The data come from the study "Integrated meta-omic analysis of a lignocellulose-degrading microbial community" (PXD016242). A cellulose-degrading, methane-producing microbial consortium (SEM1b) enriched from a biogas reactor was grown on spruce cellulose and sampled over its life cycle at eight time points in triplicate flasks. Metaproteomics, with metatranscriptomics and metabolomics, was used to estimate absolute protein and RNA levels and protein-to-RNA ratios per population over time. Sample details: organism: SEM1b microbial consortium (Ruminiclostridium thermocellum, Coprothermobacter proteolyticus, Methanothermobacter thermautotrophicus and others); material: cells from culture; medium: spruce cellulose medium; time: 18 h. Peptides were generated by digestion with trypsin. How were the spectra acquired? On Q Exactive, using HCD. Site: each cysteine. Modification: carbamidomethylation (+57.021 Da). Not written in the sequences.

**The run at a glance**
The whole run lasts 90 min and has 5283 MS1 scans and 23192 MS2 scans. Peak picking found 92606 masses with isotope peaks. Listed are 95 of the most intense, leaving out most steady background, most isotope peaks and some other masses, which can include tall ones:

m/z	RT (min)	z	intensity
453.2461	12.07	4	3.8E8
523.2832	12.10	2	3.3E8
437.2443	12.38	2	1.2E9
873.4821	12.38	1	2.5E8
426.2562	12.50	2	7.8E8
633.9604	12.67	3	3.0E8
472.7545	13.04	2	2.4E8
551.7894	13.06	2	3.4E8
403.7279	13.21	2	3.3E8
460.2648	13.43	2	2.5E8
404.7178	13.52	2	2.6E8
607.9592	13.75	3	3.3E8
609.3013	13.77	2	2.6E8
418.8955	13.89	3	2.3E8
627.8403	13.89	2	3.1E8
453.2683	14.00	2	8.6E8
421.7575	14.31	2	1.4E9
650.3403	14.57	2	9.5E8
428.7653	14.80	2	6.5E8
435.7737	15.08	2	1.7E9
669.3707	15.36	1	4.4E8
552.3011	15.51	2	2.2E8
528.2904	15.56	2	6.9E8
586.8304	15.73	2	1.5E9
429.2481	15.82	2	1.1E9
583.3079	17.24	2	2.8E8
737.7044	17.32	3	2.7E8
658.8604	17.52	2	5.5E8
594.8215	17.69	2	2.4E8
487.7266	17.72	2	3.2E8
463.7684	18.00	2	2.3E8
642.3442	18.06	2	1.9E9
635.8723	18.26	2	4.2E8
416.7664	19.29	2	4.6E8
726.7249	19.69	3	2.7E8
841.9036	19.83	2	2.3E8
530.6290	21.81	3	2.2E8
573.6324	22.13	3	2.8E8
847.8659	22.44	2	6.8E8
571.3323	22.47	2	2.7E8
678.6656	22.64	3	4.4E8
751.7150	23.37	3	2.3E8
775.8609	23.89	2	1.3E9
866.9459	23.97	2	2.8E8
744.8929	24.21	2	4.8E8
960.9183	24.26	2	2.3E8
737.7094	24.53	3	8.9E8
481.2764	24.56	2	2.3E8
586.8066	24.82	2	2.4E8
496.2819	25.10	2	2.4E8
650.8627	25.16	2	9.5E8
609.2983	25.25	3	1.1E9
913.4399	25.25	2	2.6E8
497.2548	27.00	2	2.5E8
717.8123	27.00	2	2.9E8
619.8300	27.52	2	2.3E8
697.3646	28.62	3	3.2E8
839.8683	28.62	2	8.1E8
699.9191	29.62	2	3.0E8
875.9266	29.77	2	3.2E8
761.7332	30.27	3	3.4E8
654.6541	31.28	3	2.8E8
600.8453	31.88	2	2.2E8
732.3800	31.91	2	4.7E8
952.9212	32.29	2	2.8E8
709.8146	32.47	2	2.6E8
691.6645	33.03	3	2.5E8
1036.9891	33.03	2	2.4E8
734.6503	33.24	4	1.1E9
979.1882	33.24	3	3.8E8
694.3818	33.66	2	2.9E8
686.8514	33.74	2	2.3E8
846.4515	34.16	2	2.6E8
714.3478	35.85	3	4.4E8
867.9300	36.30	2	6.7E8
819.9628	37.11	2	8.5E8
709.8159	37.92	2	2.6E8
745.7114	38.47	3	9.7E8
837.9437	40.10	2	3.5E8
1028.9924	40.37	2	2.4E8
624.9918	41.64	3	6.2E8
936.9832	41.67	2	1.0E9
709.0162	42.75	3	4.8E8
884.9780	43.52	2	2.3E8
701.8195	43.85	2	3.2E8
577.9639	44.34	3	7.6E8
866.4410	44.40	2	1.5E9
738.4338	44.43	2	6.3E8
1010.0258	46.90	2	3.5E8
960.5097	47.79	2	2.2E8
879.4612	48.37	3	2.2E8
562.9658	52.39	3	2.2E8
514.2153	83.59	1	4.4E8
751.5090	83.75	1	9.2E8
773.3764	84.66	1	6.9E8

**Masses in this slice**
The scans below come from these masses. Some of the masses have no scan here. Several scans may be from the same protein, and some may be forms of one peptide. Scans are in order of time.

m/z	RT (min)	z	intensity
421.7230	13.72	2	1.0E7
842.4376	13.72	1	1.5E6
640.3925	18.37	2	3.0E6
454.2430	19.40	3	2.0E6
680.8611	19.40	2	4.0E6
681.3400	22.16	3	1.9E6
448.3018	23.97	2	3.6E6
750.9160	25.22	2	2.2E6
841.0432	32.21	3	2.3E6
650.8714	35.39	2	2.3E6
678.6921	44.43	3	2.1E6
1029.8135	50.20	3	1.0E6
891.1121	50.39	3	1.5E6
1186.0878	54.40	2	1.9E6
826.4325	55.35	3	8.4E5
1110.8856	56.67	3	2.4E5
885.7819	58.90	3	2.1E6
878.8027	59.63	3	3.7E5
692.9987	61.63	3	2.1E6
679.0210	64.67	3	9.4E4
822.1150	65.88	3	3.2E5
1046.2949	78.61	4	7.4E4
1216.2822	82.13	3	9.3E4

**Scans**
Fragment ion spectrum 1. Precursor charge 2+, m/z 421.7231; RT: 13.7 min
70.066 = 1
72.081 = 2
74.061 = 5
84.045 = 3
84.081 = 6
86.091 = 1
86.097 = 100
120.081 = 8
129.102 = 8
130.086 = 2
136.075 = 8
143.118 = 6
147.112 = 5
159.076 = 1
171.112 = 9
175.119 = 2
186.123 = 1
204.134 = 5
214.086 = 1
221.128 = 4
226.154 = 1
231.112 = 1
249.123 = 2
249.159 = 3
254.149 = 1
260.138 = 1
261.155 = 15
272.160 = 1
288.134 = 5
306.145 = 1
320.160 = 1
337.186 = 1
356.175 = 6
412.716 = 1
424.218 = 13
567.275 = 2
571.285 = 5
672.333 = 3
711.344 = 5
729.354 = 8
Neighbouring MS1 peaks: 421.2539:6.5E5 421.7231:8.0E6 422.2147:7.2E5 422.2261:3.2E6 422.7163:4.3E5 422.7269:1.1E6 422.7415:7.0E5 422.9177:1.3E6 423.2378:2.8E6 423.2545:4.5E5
What each peak is: [(147.112, "y1"), (204.134, "y2"), (261.155, "y3"), (424.218, "y4"), (571.285, "y5"), (672.333, "y6"), (729.354, "y7"), (171.112, "b2"), (272.160, "b3"), (129.102, "y1-18"), (130.086, "y1-17"), (186.123, "y2-18"), (711.344, "y7-18"), (356.175, "y7-18^2"), (254.149, "b3-18"), (143.118, "a2"), (412.716, "precursor-18^2"), (159.076, "GT internal"), (221.128, "TF-28 internal"), (231.112, "TF-18 internal"), (249.123, "TF internal"), (288.134, "GTF-18 internal"), (306.145, "GTF internal"), (74.061, "immonium T"), (84.081, "immonium K-17"), (86.097, "immonium L/I"), (120.081, "immonium F"), (136.075, "immonium Y")]
Match: LGTFYGGK
Estimated confidence: 99%
Source protein: Pyruvate kinase (pyk, F4LWJ6, Tepidanaerobacter acetatoxydans)

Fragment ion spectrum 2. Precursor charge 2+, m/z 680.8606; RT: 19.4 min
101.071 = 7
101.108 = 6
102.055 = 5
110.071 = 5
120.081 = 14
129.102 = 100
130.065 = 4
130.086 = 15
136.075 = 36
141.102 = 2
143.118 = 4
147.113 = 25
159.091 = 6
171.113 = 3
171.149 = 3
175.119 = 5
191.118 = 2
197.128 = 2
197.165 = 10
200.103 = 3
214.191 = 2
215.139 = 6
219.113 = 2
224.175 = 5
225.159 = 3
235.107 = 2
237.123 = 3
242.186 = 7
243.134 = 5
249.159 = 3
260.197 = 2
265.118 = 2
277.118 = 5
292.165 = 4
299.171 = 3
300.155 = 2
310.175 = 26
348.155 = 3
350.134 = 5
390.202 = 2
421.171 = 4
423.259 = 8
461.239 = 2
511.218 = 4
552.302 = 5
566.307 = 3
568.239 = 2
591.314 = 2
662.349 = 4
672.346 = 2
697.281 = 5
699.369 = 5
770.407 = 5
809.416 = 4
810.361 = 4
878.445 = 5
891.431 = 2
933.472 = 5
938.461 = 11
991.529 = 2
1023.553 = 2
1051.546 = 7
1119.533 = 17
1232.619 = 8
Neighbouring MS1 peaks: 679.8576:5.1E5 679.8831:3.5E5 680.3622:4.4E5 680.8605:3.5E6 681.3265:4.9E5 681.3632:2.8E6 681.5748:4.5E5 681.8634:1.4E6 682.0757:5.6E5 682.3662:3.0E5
What each peak is: [(147.113, "y1"), (310.175, "y2"), (423.259, "y3"), (552.302, "y4"), (699.369, "y5"), (770.407, "y6"), (933.472, "y7"), (1119.533, "y9"), (1232.619, "y10"), (242.186, "b2"), (591.314, "b5"), (662.349, "b6"), (809.416, "b7"), (938.461, "b8"), (1051.546, "b9"), (129.102, "y1-18"), (130.086, "y1-17"), (292.165, "y2-18"), (224.175, "b2-18"), (225.159, "b2-17"), (101.108, "a1"), (214.191, "a2"), (1023.553, "a9"), (672.346, "precursor-17^2"), (143.118, "LG-28 internal"), (171.113, "LG internal"), (191.118, "AF-28 internal"), (215.139, "EI-28 internal"), (219.113, "AF internal"), (235.107, "YA internal"), (243.134, "EI internal"), (277.118, "FE internal"), (300.155, "LGE internal"), (348.155, "AFE internal"), (350.134, "GEY internal"), (390.202, "FEI internal"), (421.171, "GEYA internal"), (461.239, "AFEI internal"), (511.218, "EYAF internal"), (102.055, "immonium E"), (120.081, "immonium F"), (136.075, "immonium Y")]
Match: KLGEYAFEIYK
Estimated confidence: 99%
Source protein: Glycine--tRNA ligase (glyQS, L7VLD7, Thermoclostridium stercorarium)

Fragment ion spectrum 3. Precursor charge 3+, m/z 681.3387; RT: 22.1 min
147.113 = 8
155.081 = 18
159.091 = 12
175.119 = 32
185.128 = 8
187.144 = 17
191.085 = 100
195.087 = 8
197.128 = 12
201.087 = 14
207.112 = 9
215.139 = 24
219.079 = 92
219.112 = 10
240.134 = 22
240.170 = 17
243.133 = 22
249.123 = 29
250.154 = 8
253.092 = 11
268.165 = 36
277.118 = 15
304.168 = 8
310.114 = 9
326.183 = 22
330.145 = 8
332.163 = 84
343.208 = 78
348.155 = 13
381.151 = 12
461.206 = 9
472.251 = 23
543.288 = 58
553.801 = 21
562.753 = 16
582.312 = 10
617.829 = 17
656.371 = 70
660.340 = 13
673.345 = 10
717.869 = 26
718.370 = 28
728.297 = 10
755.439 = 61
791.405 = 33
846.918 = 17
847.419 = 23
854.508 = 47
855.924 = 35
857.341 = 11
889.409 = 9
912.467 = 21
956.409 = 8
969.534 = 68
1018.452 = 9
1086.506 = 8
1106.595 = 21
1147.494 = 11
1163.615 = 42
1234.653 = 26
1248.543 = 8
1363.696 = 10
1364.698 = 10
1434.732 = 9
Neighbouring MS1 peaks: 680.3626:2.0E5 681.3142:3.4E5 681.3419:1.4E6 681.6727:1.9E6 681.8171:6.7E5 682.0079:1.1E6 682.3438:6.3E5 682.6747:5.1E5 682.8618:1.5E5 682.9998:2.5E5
What each peak is: [(175.119, "y1"), (343.208, "y3"), (472.251, "y4"), (543.288, "y5"), (656.371, "y6"), (755.439, "y7"), (854.508, "y8"), (969.534, "y9"), (1106.595, "y10"), (553.801, "y10^2"), (1163.615, "y11"), (582.312, "y11^2"), (1234.653, "y12"), (617.829, "y12^2"), (1363.696, "y13"), (1434.732, "y14"), (717.869, "y14^2"), (791.405, "y15^2"), (855.924, "y16^2"), (912.467, "y17^2"), (219.079, "b2"), (332.163, "b3"), (461.206, "b4"), (326.183, "y3-17"), (673.345, "y13-18^2"), (846.918, "y16-18^2"), (847.419, "y16-17^2"), (155.081, "b2-64"), (268.165, "b3-64"), (191.085, "a2"), (304.168, "a3"), (185.128, "AI internal"), (195.087, "GH internal"), (201.087, "AE internal"), (219.112, "FA internal"), (243.133, "IE internal"), (249.123, "EF-28 internal"), (253.092, "HD internal"), (277.118, "EF internal"), (310.114, "GHD internal"), (330.145, "EFA-18 internal"), (348.155, "EFA internal"), (381.151, "AGHD internal"), (718.370, "y14^2 isotope"), (1364.698, "y13 isotope")]
Match: M[Oxidation]AIEFAEAGHDVVLAEPAR
Estimated confidence: 99%
Source protein: 5,10-methenyltetrahydromethanopterin hydrogenase (HA285_01090, A0A7J4MUD6, Methanothermobacter thermautotrophicus)
Probable co-eluting peptide: ITEESFDYVMK, 2+, precursor 681.32. Ions: y1 147.113, b2 215.139, y7 889.409, y8 1018.452, y9 1147.494, y10 1248.543

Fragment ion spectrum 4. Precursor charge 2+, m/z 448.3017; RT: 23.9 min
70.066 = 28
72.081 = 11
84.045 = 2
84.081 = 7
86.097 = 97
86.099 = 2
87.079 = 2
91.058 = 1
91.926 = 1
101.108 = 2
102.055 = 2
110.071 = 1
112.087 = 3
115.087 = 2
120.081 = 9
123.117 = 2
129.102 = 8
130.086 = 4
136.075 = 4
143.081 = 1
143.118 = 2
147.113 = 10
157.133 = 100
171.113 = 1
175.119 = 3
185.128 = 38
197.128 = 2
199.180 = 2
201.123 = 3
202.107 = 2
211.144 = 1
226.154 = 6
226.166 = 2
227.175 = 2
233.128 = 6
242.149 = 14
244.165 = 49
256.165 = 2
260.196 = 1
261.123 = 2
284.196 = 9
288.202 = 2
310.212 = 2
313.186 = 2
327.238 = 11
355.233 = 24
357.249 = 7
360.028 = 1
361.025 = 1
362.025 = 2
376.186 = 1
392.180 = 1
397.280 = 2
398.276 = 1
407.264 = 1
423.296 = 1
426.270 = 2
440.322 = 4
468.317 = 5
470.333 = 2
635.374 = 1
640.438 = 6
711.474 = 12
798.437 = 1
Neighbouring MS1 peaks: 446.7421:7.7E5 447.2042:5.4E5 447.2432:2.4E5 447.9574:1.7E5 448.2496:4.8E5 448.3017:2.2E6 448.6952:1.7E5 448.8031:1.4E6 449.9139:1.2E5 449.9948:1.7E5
What each peak is: [(147.113, "y1"), (260.196, "y2"), (357.249, "y3"), (470.333, "y4"), (242.149, "b2"), (355.233, "b3"), (426.270, "b4"), (129.102, "y1-18"), (130.086, "y1-17"), (327.238, "a3"), (398.276, "a4"), (70.066, "immonium P"), (84.045, "immonium Q-17"), (84.081, "immonium K-17"), (86.097, "immonium L/I"), (101.108, "immonium K")]
Match: QLLAIPLK
Estimated confidence: 99%
Source protein: Radical SAM superfamily protein (SAMN05660923_01671, A0A1H2YN44, Tepidimicrobium xylanilyticum)

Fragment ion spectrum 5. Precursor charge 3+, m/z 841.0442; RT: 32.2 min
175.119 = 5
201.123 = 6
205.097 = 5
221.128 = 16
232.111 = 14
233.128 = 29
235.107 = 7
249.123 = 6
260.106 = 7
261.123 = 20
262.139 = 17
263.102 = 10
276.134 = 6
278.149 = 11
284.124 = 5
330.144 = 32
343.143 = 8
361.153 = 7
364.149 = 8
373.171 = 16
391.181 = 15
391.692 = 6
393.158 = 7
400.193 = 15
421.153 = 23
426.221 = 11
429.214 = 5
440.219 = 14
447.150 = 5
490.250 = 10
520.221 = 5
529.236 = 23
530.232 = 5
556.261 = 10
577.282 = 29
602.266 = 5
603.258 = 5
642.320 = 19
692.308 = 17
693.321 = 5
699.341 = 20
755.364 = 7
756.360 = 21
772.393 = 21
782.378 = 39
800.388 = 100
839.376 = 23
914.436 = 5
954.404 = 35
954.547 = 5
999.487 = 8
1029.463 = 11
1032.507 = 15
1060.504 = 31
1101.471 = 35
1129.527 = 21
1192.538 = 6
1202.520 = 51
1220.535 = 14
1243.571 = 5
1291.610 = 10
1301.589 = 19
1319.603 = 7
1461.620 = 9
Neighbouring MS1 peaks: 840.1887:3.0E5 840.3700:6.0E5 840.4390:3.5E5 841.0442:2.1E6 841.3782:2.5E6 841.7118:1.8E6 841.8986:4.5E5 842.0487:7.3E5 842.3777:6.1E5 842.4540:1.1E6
What each peak is: [(262.139, "y2"), (391.181, "y3"), (490.250, "y4"), (577.282, "y5"), (692.308, "y6"), (839.376, "y7"), (954.404, "y8"), (1101.471, "y9"), (1202.520, "y10"), (1301.589, "y11"), (1461.620, "y12"), (400.193, "b3"), (529.236, "b4"), (642.320, "b5"), (699.341, "b6"), (800.388, "b7"), (1060.504, "b9"), (1220.535, "b10"), (1319.603, "b11"), (373.171, "y3-18"), (782.378, "b7-18"), (391.692, "b7-18^2"), (440.219, "b8-18^2"), (772.393, "a7"), (1032.507, "a9"), (1192.538, "a10"), (1291.610, "a11"), (201.123, "VT internal"), (221.128, "TF-28 internal"), (232.111, "CV-28 internal"), (233.128, "PY-28 internal"), (235.107, "FD-28 internal"), (249.123, "TF internal"), (260.106, "CV internal"), (261.123, "PY internal"), (263.102, "FD internal"), (343.143, "CVT-18 internal"), (361.153, "CVT internal"), (364.149, "TFD internal"), (421.153, "PYC internal"), (520.221, "PYCV internal")]
Match: RQDEIGTPYCVTFDFDSVEDK
Estimated confidence: 99%
Source protein: Glycine--tRNA ligase (glyQS, L7VLD7, Thermoclostridium stercorarium)

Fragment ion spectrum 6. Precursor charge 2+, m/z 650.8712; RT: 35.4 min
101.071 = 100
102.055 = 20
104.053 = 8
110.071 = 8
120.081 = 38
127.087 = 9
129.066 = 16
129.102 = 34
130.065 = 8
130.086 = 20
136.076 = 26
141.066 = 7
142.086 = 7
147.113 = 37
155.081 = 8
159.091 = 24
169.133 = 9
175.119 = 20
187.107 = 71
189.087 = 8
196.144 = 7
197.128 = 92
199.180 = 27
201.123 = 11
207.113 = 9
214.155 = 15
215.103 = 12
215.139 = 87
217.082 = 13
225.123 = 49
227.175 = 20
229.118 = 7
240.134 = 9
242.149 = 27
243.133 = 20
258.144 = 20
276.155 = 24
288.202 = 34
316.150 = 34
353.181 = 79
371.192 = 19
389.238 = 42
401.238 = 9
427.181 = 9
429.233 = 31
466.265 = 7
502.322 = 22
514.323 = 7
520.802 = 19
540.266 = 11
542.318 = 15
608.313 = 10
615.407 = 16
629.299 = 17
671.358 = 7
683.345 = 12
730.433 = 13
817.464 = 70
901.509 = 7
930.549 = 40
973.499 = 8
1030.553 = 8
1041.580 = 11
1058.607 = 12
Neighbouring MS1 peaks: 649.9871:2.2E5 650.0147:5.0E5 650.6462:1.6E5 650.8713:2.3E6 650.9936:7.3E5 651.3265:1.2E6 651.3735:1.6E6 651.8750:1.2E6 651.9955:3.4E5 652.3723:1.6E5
What each peak is: [(147.113, "y1"), (276.155, "y2"), (389.238, "y3"), (502.322, "y4"), (615.407, "y5"), (730.433, "y6"), (817.464, "y7"), (930.549, "y8"), (1058.607, "y9"), (243.133, "b2"), (371.192, "b3"), (129.102, "y1-18"), (130.086, "y1-17"), (258.144, "y2-18"), (1041.580, "y9-17"), (520.802, "y9-18^2"), (225.123, "b2-18"), (353.181, "b3-18"), (466.265, "b4-18"), (102.055, "a1"), (215.139, "a2"), (199.180, "II-28 internal"), (201.123, "IS internal"), (214.155, "LQ-28 internal"), (227.175, "II internal"), (229.118, "DI internal"), (242.149, "LQ internal"), (316.150, "ISD internal"), (429.233, "ISDI internal"), (101.071, "immonium Q")]
Match: ELQISDIILEK
Estimated confidence: 99%
Source protein: Sulfatase (Cthe_0174, A3DBT6, Acetivibrio thermocellus)

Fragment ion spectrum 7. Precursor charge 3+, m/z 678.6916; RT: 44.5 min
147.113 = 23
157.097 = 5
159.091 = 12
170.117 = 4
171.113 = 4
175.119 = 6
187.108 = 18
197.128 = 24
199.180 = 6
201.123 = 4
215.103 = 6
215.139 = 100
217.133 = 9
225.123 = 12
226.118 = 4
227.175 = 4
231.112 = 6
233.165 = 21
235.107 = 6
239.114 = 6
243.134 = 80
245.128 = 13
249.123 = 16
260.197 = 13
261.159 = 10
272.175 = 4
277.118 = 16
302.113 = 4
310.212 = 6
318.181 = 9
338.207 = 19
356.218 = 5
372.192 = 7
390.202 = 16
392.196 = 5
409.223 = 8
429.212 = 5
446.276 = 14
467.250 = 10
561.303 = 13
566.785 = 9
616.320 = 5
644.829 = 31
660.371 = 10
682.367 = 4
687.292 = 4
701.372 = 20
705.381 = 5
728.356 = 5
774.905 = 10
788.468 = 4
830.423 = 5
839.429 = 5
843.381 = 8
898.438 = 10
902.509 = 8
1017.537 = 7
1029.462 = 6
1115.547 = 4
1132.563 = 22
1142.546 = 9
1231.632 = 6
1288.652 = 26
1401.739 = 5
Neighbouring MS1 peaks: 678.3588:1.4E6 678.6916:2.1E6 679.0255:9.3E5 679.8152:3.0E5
What each peak is: [(147.113, "y1"), (260.197, "y2"), (446.276, "y3"), (561.303, "y4"), (660.371, "y5"), (788.468, "y6"), (902.509, "y7"), (1017.537, "y8"), (1132.563, "y9"), (566.785, "y9^2"), (1231.632, "y10"), (616.320, "y10^2"), (1288.652, "y11"), (644.829, "y11^2"), (1401.739, "y12"), (701.372, "y12^2"), (774.905, "y13^2"), (839.429, "y14^2"), (243.134, "b2"), (356.218, "b3"), (830.423, "y14-18^2"), (225.123, "b2-18"), (338.207, "b3-18"), (467.250, "b4-18"), (215.139, "a2"), (157.097, "GV internal"), (171.113, "LG internal"), (187.108, "VD-28 internal"), (199.180, "LL-28 internal"), (215.103, "VD internal"), (227.175, "LL internal"), (233.165, "FL-28 internal"), (249.123, "EF-28 internal"), (261.159, "FL internal"), (277.118, "EF internal"), (302.113, "DW internal"), (318.181, "FLG internal"), (372.192, "LEF-18 internal"), (390.202, "LEF internal"), (159.091, "immonium W")]
Match: ELLEFLGVDDNKVDWIK with an M+1 precursor
Estimated confidence: 99%
Source protein: Sulfatase (Cthe_0174, A3DBT6, Acetivibrio thermocellus)

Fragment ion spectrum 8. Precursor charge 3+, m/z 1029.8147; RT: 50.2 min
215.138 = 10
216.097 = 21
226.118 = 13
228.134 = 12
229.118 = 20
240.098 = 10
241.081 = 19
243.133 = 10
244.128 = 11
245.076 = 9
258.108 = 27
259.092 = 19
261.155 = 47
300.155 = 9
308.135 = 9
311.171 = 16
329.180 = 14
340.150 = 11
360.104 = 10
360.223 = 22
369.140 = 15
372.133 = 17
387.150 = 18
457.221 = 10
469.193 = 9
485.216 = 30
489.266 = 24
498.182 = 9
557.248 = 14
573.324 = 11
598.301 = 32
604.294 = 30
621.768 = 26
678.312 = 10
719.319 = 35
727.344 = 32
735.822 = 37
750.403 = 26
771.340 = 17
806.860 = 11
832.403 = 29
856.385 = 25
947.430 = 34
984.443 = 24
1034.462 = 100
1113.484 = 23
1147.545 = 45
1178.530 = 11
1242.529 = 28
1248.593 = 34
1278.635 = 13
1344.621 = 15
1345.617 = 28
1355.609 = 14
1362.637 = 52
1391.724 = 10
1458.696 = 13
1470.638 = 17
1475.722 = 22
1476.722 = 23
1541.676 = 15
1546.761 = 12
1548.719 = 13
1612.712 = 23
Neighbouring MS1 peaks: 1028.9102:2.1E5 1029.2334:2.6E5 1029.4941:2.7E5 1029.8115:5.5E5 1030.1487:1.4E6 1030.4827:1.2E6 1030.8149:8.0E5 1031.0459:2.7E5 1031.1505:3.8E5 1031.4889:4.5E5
What each peak is: [(261.155, "y2"), (360.223, "y3"), (489.266, "y4"), (604.294, "y5"), (719.319, "y6"), (832.403, "y7"), (947.430, "y8"), (1034.462, "y9"), (1147.545, "y10"), (1248.593, "y11"), (1362.637, "y12"), (1475.722, "y13"), (1546.761, "y14"), (372.133, "b3"), (485.216, "b4"), (598.301, "b5"), (727.344, "b6"), (856.385, "b7"), (984.443, "b8"), (1113.484, "b9"), (557.248, "b9^2"), (1242.529, "b10"), (621.768, "b10^2"), (1355.609, "b11"), (678.312, "b11^2"), (1470.638, "b12"), (735.822, "b12^2"), (1541.676, "b13"), (771.340, "b13^2"), (1612.712, "b14"), (806.860, "b14^2"), (244.128, "y2-17"), (1344.621, "y12-18"), (1345.617, "y12-17"), (1458.696, "y13-17"), (308.135, "b3-64"), (1178.530, "b10-64"), (1548.719, "b14-64"), (457.221, "a4"), (215.138, "TL internal"), (216.097, "NT internal"), (228.134, "LN internal"), (229.118, "LD internal"), (240.098, "EQ-18 internal"), (241.081, "EE-18 internal"), (243.133, "LE internal"), (245.076, "DE internal"), (258.108, "EQ internal"), (259.092, "EE internal"), (300.155, "LDA internal"), (311.171, "LNT-18 internal"), (329.180, "LNT internal"), (360.104, "DDE internal"), (369.140, "EEQ-18 internal"), (387.150, "EEQ internal"), (1476.722, "y13 isotope")]
Match: SM[Oxidation]HLLEEQEELDAALNTLSDLDDEVNK
Estimated confidence: 99%
Source protein: 5,10-methenyltetrahydromethanopterin hydrogenase (HA285_01090, A0A7J4MUD6, Methanothermobacter thermautotrophicus)

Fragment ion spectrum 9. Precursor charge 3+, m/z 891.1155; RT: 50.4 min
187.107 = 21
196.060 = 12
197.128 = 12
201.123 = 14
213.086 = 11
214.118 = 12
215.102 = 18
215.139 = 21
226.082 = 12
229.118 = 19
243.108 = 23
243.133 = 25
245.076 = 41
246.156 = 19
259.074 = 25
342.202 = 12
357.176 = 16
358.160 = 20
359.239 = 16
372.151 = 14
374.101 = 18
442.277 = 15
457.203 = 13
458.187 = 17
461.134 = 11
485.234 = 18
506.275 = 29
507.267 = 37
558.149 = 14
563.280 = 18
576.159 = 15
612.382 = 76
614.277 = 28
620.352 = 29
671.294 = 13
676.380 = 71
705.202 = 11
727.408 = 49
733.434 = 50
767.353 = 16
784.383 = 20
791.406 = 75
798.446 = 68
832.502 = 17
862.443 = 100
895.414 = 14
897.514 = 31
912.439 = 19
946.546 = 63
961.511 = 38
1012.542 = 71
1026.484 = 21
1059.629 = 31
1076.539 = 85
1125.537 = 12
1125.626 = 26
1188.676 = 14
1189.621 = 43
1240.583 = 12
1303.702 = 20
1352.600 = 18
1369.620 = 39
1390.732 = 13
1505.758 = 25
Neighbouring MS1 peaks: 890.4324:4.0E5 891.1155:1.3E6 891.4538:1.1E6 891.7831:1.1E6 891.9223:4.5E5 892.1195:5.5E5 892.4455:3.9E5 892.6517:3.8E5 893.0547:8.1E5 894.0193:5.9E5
What each peak is: [(246.156, "y2"), (359.239, "y3"), (506.275, "y4"), (676.380, "y6"), (791.406, "y7"), (862.443, "y8"), (243.133, "b2"), (358.160, "b3"), (442.277, "y4-64"), (612.382, "y6-64"), (727.408, "y7-64"), (798.446, "y8-64"), (215.139, "a2"), (357.176, "ADGI internal"), (372.151, "NAAD internal")]
Match: IEN[Deamidated]REGVQNIDEIINAADGIM[Oxidation]IAR
Estimated confidence: 40%
Also possible: IENREGVQN[Deamidated]IDEIINAADGIM[Oxidation]IAR (25%); IENREGVQNIDEIIN[Deamidated]AADGIM[Oxidation]IAR (15%); IENREGVQ[Deamidated]NIDEIINAADGIM[Oxidation]IAR (5%)
Source protein: Pyruvate kinase (pyk, F4LWJ6, Tepidanaerobacter acetatoxydans)

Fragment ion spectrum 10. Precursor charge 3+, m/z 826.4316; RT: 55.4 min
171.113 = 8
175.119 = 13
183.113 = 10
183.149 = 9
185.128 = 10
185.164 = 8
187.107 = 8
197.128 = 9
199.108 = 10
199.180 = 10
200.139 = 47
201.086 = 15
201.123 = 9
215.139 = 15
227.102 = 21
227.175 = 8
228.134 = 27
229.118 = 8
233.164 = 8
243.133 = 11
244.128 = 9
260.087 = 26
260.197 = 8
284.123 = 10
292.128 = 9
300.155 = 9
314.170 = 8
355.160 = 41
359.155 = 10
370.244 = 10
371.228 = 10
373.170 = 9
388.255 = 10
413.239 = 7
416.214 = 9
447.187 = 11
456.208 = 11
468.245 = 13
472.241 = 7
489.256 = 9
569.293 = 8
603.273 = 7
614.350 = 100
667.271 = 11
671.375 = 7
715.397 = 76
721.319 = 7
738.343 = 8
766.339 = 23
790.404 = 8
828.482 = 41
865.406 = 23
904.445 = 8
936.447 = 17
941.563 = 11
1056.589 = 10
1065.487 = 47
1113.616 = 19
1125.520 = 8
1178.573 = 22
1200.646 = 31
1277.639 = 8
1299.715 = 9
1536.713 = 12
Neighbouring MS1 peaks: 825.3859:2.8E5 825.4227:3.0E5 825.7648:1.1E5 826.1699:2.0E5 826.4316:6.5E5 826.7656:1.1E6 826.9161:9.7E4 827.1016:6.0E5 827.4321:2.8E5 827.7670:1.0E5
What each peak is: [(260.197, "y2"), (388.255, "y3"), (614.350, "y5"), (715.397, "y6"), (828.482, "y7"), (941.563, "y8"), (1056.589, "y9"), (1113.616, "y10"), (1200.646, "y11"), (1299.715, "y12"), (447.187, "b4"), (667.271, "b6"), (766.339, "b7"), (865.406, "b8"), (936.447, "b9"), (1065.487, "b10"), (1178.573, "b11"), (1277.639, "b12"), (1536.713, "b15"), (370.244, "y3-18"), (371.228, "y3-17"), (738.343, "a7"), (171.113, "VA internal"), (187.107, "VS internal"), (197.128, "LT-18 internal"), (199.108, "TP internal"), (199.180, "LL-28 internal"), (201.086, "AE internal"), (201.123, "DL-28 internal"), (215.139, "LT internal"), (227.102, "PE internal"), (227.175, "LL internal"), (229.118, "DL internal"), (243.133, "EI internal"), (244.128, "VSG internal"), (260.087, "SGD internal"), (284.123, "GPE internal"), (300.155, "VAE internal"), (314.170, "AEI internal"), (355.160, "PEQ internal"), (359.155, "VSGD internal"), (373.170, "SGDL internal"), (413.239, "VAEI internal"), (456.208, "TPEQ internal"), (468.245, "PEQI internal")]
Match: YGPEGYVVAEIVSGDLLTPEQIK
Estimated confidence: 99%
Source protein: Rhomboid family protein (Cthe_1048, A3DEA1, Acetivibrio thermocellus)

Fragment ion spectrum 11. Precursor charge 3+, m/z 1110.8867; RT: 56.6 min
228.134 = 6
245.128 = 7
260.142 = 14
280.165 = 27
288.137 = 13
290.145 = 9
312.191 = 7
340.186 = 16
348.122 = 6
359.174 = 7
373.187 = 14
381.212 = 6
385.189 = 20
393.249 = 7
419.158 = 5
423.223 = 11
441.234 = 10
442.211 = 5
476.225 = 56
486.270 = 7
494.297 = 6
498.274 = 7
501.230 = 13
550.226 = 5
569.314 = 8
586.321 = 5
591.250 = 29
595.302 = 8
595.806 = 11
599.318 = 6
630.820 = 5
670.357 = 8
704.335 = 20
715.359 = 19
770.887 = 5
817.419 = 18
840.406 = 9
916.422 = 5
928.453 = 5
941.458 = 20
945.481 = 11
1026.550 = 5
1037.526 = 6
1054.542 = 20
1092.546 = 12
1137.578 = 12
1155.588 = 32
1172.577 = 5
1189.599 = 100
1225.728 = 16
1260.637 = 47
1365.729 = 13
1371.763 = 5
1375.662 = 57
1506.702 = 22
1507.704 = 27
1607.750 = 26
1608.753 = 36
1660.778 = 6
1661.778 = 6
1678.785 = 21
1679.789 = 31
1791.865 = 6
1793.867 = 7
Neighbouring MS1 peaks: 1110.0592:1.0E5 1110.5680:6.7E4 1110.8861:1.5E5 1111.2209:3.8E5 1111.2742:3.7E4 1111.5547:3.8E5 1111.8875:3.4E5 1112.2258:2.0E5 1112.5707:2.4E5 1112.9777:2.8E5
What each peak is: no assignments
Match: no peptide assigned

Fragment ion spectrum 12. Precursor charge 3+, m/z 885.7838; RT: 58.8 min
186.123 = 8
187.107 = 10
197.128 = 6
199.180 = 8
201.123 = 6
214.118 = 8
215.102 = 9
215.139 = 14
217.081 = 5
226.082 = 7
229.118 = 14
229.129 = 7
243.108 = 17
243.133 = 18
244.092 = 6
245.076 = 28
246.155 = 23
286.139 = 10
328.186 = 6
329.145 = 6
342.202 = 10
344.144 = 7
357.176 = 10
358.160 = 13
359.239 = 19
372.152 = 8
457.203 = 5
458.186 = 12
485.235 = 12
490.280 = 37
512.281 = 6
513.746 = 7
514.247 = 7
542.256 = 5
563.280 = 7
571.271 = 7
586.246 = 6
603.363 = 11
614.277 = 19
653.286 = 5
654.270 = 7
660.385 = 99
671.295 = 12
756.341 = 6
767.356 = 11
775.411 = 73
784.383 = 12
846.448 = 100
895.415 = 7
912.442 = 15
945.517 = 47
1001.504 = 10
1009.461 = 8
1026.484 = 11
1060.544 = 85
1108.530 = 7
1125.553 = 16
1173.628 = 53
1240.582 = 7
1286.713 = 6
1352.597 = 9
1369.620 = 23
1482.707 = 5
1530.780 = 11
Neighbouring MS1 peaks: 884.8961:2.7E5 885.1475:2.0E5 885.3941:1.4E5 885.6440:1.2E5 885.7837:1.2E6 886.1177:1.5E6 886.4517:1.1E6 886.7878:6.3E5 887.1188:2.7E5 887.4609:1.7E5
What each peak is: [(246.155, "y2"), (359.239, "y3"), (490.280, "y4"), (603.363, "y5"), (660.385, "y6"), (775.411, "y7"), (846.448, "y8"), (243.133, "b2"), (358.160, "b3"), (229.129, "y2-17"), (215.139, "a2"), (244.092, "ADG internal"), (286.139, "EGV internal"), (357.176, "ADGI internal"), (372.152, "NAAD internal")]
Match: IEN[Deamidated]REGVQNIDEIINAADGIMIAR
Estimated confidence: 40%
Also possible: IENREGVQN[Deamidated]IDEIINAADGIMIAR (25%); IENREGVQNIDEIIN[Deamidated]AADGIMIAR (15%); IENREGVQ[Deamidated]NIDEIINAADGIMIAR (5%)
Source protein: Pyruvate kinase (pyk, F4LWJ6, Tepidanaerobacter acetatoxydans)

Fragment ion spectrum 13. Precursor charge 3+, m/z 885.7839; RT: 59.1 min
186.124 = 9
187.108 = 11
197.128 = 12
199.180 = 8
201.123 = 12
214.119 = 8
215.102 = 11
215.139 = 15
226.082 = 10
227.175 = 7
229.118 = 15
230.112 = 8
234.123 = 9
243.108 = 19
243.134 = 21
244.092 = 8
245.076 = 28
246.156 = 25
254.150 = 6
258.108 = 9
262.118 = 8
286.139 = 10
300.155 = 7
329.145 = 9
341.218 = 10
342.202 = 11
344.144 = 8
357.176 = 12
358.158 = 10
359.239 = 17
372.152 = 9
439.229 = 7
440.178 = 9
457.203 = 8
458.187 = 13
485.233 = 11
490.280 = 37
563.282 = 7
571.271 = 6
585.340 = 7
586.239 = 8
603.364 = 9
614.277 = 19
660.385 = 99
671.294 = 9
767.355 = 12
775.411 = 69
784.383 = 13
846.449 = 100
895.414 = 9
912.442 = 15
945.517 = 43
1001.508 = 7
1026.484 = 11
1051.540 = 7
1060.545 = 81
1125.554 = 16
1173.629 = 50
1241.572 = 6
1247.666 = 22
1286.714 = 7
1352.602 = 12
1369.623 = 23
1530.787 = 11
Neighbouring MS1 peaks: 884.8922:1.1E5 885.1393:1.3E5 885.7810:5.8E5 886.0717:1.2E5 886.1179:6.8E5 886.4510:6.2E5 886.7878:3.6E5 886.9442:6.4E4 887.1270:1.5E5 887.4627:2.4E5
What each peak is: [(246.156, "y2"), (359.239, "y3"), (490.280, "y4"), (603.364, "y5"), (660.385, "y6"), (775.411, "y7"), (846.449, "y8"), (243.134, "b2"), (357.176, "b3"), (215.139, "a2"), (244.092, "ADG internal"), (258.108, "AAD internal"), (286.139, "EGV internal"), (341.218, "IIN internal"), (344.144, "N[Deamidated]ID internal"), (358.158, "IDE internal"), (372.152, "NAAD internal")]
Match: IENREGVQN[Deamidated]IDEIINAADGIMIAR
Estimated confidence: 35%
Also possible: IEN[Deamidated]REGVQNIDEIINAADGIMIAR (25%); IENREGVQNIDEIIN[Deamidated]AADGIMIAR (20%); IENREGVQ[Deamidated]NIDEIINAADGIMIAR (10%)
Source protein: Pyruvate kinase (pyk, F4LWJ6, Tepidanaerobacter acetatoxydans)

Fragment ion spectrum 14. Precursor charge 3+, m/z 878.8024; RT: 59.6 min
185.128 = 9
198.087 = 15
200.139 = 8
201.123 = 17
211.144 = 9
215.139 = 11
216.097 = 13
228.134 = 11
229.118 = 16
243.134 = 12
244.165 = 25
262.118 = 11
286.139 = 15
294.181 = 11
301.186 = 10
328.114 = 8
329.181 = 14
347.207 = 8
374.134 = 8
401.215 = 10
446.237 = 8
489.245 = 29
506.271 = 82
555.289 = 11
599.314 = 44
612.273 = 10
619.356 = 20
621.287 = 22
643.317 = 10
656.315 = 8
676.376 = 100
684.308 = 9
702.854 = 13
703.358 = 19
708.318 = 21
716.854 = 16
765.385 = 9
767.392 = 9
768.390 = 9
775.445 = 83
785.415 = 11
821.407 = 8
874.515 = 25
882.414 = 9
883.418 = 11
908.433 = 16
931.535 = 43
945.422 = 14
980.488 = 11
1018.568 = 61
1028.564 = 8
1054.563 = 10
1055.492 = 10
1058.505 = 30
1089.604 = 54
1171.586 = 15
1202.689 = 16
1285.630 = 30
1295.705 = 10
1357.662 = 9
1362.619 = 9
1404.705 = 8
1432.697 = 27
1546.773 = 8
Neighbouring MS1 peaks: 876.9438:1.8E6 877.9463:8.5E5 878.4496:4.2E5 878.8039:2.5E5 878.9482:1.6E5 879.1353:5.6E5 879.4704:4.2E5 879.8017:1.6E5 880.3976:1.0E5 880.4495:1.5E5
What each peak is: [(506.271, "y4"), (619.356, "y5"), (676.376, "y6"), (775.445, "y7"), (874.515, "y8"), (931.535, "y9"), (1018.568, "y10"), (1089.604, "y11"), (1202.689, "y12"), (229.118, "b2"), (684.308, "b6"), (945.422, "b9"), (1058.505, "b10"), (1171.586, "b11"), (1285.630, "b13"), (643.317, "b13^2"), (1432.697, "b14"), (716.854, "b14^2"), (489.245, "y4-17"), (201.123, "a2"), (656.315, "a6"), (1404.705, "a14"), (185.128, "LA internal"), (198.087, "ASG-18 internal"), (211.144, "LP internal"), (216.097, "ASG internal"), (228.134, "GGL internal"), (262.118, "NF internal"), (329.181, "LASG internal")]
Match: IDNFGHFGGLLGGFLASGVVGLPSFR
Estimated confidence: 99%
Source protein: Rhomboid family protein (Cthe_1048, A3DEA1, Acetivibrio thermocellus)

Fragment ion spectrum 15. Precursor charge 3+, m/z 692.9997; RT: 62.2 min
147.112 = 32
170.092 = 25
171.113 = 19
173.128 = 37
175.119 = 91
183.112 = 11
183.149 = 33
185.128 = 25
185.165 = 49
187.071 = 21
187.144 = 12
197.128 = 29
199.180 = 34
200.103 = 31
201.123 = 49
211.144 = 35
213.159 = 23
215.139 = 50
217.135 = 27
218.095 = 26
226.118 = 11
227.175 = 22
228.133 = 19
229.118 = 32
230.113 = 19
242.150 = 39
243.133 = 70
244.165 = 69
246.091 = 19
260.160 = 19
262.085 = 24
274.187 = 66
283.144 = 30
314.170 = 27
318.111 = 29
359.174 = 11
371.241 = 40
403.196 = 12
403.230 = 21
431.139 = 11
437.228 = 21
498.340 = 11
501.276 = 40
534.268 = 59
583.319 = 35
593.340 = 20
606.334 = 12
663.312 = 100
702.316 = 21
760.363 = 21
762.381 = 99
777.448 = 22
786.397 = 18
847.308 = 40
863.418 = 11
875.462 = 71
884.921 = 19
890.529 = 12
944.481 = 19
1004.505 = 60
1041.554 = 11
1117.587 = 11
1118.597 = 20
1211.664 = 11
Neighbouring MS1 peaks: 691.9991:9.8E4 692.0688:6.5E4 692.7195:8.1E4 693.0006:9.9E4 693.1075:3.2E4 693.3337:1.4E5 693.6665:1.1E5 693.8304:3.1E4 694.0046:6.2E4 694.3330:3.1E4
What each peak is: no assignments
Match: unassigned

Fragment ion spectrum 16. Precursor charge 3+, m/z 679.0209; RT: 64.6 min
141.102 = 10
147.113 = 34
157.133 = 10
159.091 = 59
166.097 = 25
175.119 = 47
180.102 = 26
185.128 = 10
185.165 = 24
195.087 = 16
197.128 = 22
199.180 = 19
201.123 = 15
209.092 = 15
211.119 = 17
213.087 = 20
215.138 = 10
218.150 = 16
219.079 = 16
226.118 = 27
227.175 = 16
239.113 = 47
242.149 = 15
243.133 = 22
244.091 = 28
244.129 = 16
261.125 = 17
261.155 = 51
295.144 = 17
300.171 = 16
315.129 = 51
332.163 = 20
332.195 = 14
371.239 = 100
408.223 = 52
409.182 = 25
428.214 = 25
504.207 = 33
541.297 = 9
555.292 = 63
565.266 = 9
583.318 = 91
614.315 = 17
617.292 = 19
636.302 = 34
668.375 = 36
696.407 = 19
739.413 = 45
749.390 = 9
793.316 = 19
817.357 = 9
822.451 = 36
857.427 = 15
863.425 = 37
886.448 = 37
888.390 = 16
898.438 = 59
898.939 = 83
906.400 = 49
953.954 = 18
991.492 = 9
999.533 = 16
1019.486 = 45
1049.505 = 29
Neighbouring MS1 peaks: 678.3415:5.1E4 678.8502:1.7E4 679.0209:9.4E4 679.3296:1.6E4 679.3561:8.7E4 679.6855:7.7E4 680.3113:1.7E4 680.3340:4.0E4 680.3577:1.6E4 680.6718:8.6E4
What each peak is: [(147.113, "y1"), (218.150, "y2"), (565.266, "y5"), (636.302, "y6"), (749.390, "y7"), (863.425, "y8"), (1049.505, "y9"), (244.091, "b2"), (315.129, "b3"), (428.214, "b4"), (541.297, "b5"), (201.123, "y2-17"), (159.091, "immonium W")]
Match: NEAILFNALWNLAMSEAK
Estimated confidence: 90%
Source protein: Rhomboid family protein (Cthe_1048, A3DEA1, Acetivibrio thermocellus)

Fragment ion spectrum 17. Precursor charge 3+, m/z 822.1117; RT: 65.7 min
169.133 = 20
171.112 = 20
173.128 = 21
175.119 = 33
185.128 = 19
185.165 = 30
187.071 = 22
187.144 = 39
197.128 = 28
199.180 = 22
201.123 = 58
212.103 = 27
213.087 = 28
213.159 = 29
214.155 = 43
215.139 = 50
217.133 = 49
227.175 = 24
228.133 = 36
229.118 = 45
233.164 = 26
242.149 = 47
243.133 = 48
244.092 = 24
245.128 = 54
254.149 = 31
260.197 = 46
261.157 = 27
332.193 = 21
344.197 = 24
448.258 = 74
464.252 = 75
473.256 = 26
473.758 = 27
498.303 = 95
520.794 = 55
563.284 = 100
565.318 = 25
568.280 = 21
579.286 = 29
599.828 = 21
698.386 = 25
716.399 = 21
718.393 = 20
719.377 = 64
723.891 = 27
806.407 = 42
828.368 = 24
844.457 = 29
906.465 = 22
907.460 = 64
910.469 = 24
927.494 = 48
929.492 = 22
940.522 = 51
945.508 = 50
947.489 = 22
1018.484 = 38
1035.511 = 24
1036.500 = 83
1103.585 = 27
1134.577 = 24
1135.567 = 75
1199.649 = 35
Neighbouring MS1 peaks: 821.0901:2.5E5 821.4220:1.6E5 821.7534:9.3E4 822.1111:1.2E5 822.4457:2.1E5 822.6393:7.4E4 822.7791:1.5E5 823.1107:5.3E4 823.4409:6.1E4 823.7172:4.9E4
What each peak is: [(260.197, "y2"), (448.258, "y4"), (563.284, "y5"), (719.377, "y7"), (806.407, "y8"), (907.460, "y9"), (1036.500, "y10"), (1135.567, "y11"), (568.280, "y11^2"), (242.149, "b2"), (716.399, "b6"), (844.457, "b7"), (945.508, "b8"), (1018.484, "y10-18"), (1103.585, "y21-17^2"), (698.386, "b6-18"), (927.494, "b8-18"), (1199.649, "b11-17"), (214.155, "a2")]
Match: QILM[Oxidation]TLQTIASLVETSGVN[Deamidated]GMLK
Estimated confidence: 99%
Source protein: 5,10-methenyltetrahydromethanopterin hydrogenase (HA285_01090, A0A7J4MUD6, Methanothermobacter thermautotrophicus)

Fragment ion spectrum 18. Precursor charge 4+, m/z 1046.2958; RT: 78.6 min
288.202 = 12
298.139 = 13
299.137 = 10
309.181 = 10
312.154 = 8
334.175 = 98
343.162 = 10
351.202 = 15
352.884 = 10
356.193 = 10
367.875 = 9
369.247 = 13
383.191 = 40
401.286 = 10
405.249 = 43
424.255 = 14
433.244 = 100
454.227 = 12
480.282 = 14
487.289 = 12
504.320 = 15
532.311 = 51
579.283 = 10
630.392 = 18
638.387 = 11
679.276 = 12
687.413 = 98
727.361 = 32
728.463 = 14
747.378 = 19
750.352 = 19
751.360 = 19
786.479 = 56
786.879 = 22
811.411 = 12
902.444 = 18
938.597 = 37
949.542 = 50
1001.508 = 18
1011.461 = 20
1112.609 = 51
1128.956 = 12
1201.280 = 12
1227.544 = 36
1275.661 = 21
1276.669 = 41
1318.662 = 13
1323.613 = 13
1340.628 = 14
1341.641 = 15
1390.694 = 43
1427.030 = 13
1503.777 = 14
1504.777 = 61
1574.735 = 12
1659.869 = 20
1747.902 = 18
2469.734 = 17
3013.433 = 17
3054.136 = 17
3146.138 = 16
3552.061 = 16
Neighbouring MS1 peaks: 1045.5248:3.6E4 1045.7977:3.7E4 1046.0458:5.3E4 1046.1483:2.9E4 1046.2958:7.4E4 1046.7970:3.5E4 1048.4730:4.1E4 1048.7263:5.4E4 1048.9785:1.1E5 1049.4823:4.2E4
What each peak is: [(288.202, "y2"), (401.286, "y3"), (630.392, "y5"), (687.413, "y6"), (786.479, "y7"), (949.542, "y8"), (1112.609, "y9"), (1275.661, "y10"), (1390.694, "y11"), (1503.777, "y12"), (1659.869, "y14"), (334.175, "b3"), (433.244, "b4"), (532.311, "b5"), (405.249, "a4"), (504.320, "a5"), (383.191, "VPAD internal"), (1276.669, "y10 isotope"), (1504.777, "y12 isotope")]
Match: VAYVVPADVSSAVADM[Oxidation]GSLVTAVTLSGVLDYYYVGTQIIR with an M+3 precursor
Estimated confidence: 85%
Source protein: 5,10-methenyltetrahydromethanopterin hydrogenase (HA285_01090, A0A7J4MUD6, Methanothermobacter thermautotrophicus)

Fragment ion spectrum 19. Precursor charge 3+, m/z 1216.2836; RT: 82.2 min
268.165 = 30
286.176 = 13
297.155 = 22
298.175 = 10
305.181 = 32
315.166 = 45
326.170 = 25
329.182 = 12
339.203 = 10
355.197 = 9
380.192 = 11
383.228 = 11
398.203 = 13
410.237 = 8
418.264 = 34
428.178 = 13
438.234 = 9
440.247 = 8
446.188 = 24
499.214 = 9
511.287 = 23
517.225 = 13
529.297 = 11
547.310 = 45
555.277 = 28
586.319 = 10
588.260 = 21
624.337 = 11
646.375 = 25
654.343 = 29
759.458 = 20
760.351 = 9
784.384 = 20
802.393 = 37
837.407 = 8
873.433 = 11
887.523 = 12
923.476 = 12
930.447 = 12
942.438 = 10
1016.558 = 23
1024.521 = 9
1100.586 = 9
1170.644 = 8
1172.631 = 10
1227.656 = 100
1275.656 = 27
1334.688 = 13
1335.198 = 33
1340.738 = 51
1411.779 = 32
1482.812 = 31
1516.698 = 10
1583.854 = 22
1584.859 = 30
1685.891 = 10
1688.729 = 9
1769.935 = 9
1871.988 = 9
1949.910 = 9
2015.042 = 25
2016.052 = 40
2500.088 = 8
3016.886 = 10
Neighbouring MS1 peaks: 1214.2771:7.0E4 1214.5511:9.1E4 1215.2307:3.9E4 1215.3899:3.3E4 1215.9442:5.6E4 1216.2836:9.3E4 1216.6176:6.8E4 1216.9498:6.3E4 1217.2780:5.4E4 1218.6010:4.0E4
What each peak is: no assignments
Match: not identified

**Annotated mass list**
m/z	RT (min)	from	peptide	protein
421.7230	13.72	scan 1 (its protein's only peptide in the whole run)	LGTFYGGK	pyk (rests on one peptide)
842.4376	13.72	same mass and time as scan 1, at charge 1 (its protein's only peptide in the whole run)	LGTFYGGK	pyk (rests on one peptide)
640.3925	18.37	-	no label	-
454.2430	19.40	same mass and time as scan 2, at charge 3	KLGEYAFEIYK	glyQS
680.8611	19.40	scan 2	KLGEYAFEIYK	glyQS
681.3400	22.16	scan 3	M[Oxidation]AIEFAEAGHDVVLAEPAR	5,10-methenyltetrahydromethanopterin hydrogenase (A0A7J4MUD6)
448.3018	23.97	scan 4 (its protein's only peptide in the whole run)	QLLAIPLK	Radical SAM superfamily protein (A0A1H2YN44) (rests on one peptide)
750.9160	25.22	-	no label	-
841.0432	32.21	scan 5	RQDEIGTPYCVTFDFDSVEDK	glyQS
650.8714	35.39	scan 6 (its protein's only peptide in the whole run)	ELQISDIILEK	Sulfatase (A3DBT6) (rests on one peptide)
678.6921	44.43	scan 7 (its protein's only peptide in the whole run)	ELLEFLGVDDNKVDWIK with an M+1 precursor	Sulfatase (A3DBT6) (rests on one peptide)
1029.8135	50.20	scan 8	SM[Oxidation]HLLEEQEELDAALNTLSDLDDEVNK	5,10-methenyltetrahydromethanopterin hydrogenase (A0A7J4MUD6)
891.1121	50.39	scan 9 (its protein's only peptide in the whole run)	IEN[Deamidated]REGVQNIDEIINAADGIM[Oxidation]IAR (uncertain)	pyk (rests on one peptide)
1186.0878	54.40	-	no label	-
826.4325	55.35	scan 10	YGPEGYVVAEIVSGDLLTPEQIK	Rhomboid family protein (A3DEA1)
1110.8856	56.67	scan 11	no label	-
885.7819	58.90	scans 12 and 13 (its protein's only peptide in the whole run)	IEN[Deamidated]REGVQNIDEIINAADGIMIAR (uncertain)	pyk (rests on one peptide)
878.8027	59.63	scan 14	IDNFGHFGGLLGGFLASGVVGLPSFR	Rhomboid family protein (A3DEA1)
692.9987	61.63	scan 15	no label	-
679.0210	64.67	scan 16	NEAILFNALWNLAMSEAK	Rhomboid family protein (A3DEA1)
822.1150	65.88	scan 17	QILM[Oxidation]TLQTIASLVETSGVN[Deamidated]GMLK	5,10-methenyltetrahydromethanopterin hydrogenase (A0A7J4MUD6)
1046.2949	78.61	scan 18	VAYVVPADVSSAVADM[Oxidation]GSLVTAVTLSGVLDYYYVGTQIIR with an M+3 precursor	5,10-methenyltetrahydromethanopterin hydrogenase (A0A7J4MUD6)
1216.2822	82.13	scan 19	no label	-

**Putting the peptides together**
- Scans 1, 9, 12 and 13: 2 peptides of Pyruvate kinase (pyk, F4LWJ6, Tepidanaerobacter acetatoxydans). These scans cover residues 74-81 and 219-242 of its 479 residues.
- Scans 2 and 5: 2 peptides of Glycine--tRNA ligase (glyQS, L7VLD7, Thermoclostridium stercorarium). These scans cover residues 380-390 and 412-432 of its 463 residues.
- Scans 3, 8, 17 and 18: 4 peptides of 5,10-methenyltetrahydromethanopterin hydrogenase (HA285_01090, A0A7J4MUD6, Methanothermobacter thermautotrophicus). These scans cover residues 35-53, 188-227, 236-258 and 271-297 of its 341 residues.
- Scans 6 and 7: 2 peptides of Sulfatase (Cthe_0174, A3DBT6, Acetivibrio thermocellus). These scans cover residues 497-513 and 613-623 of its 630 residues.
- Scans 10, 14 and 16: 3 peptides of Rhomboid family protein (Cthe_1048, A3DEA1, Acetivibrio thermocellus). These scans cover residues 38-60, 339-364 and 429-446 of its 511 residues.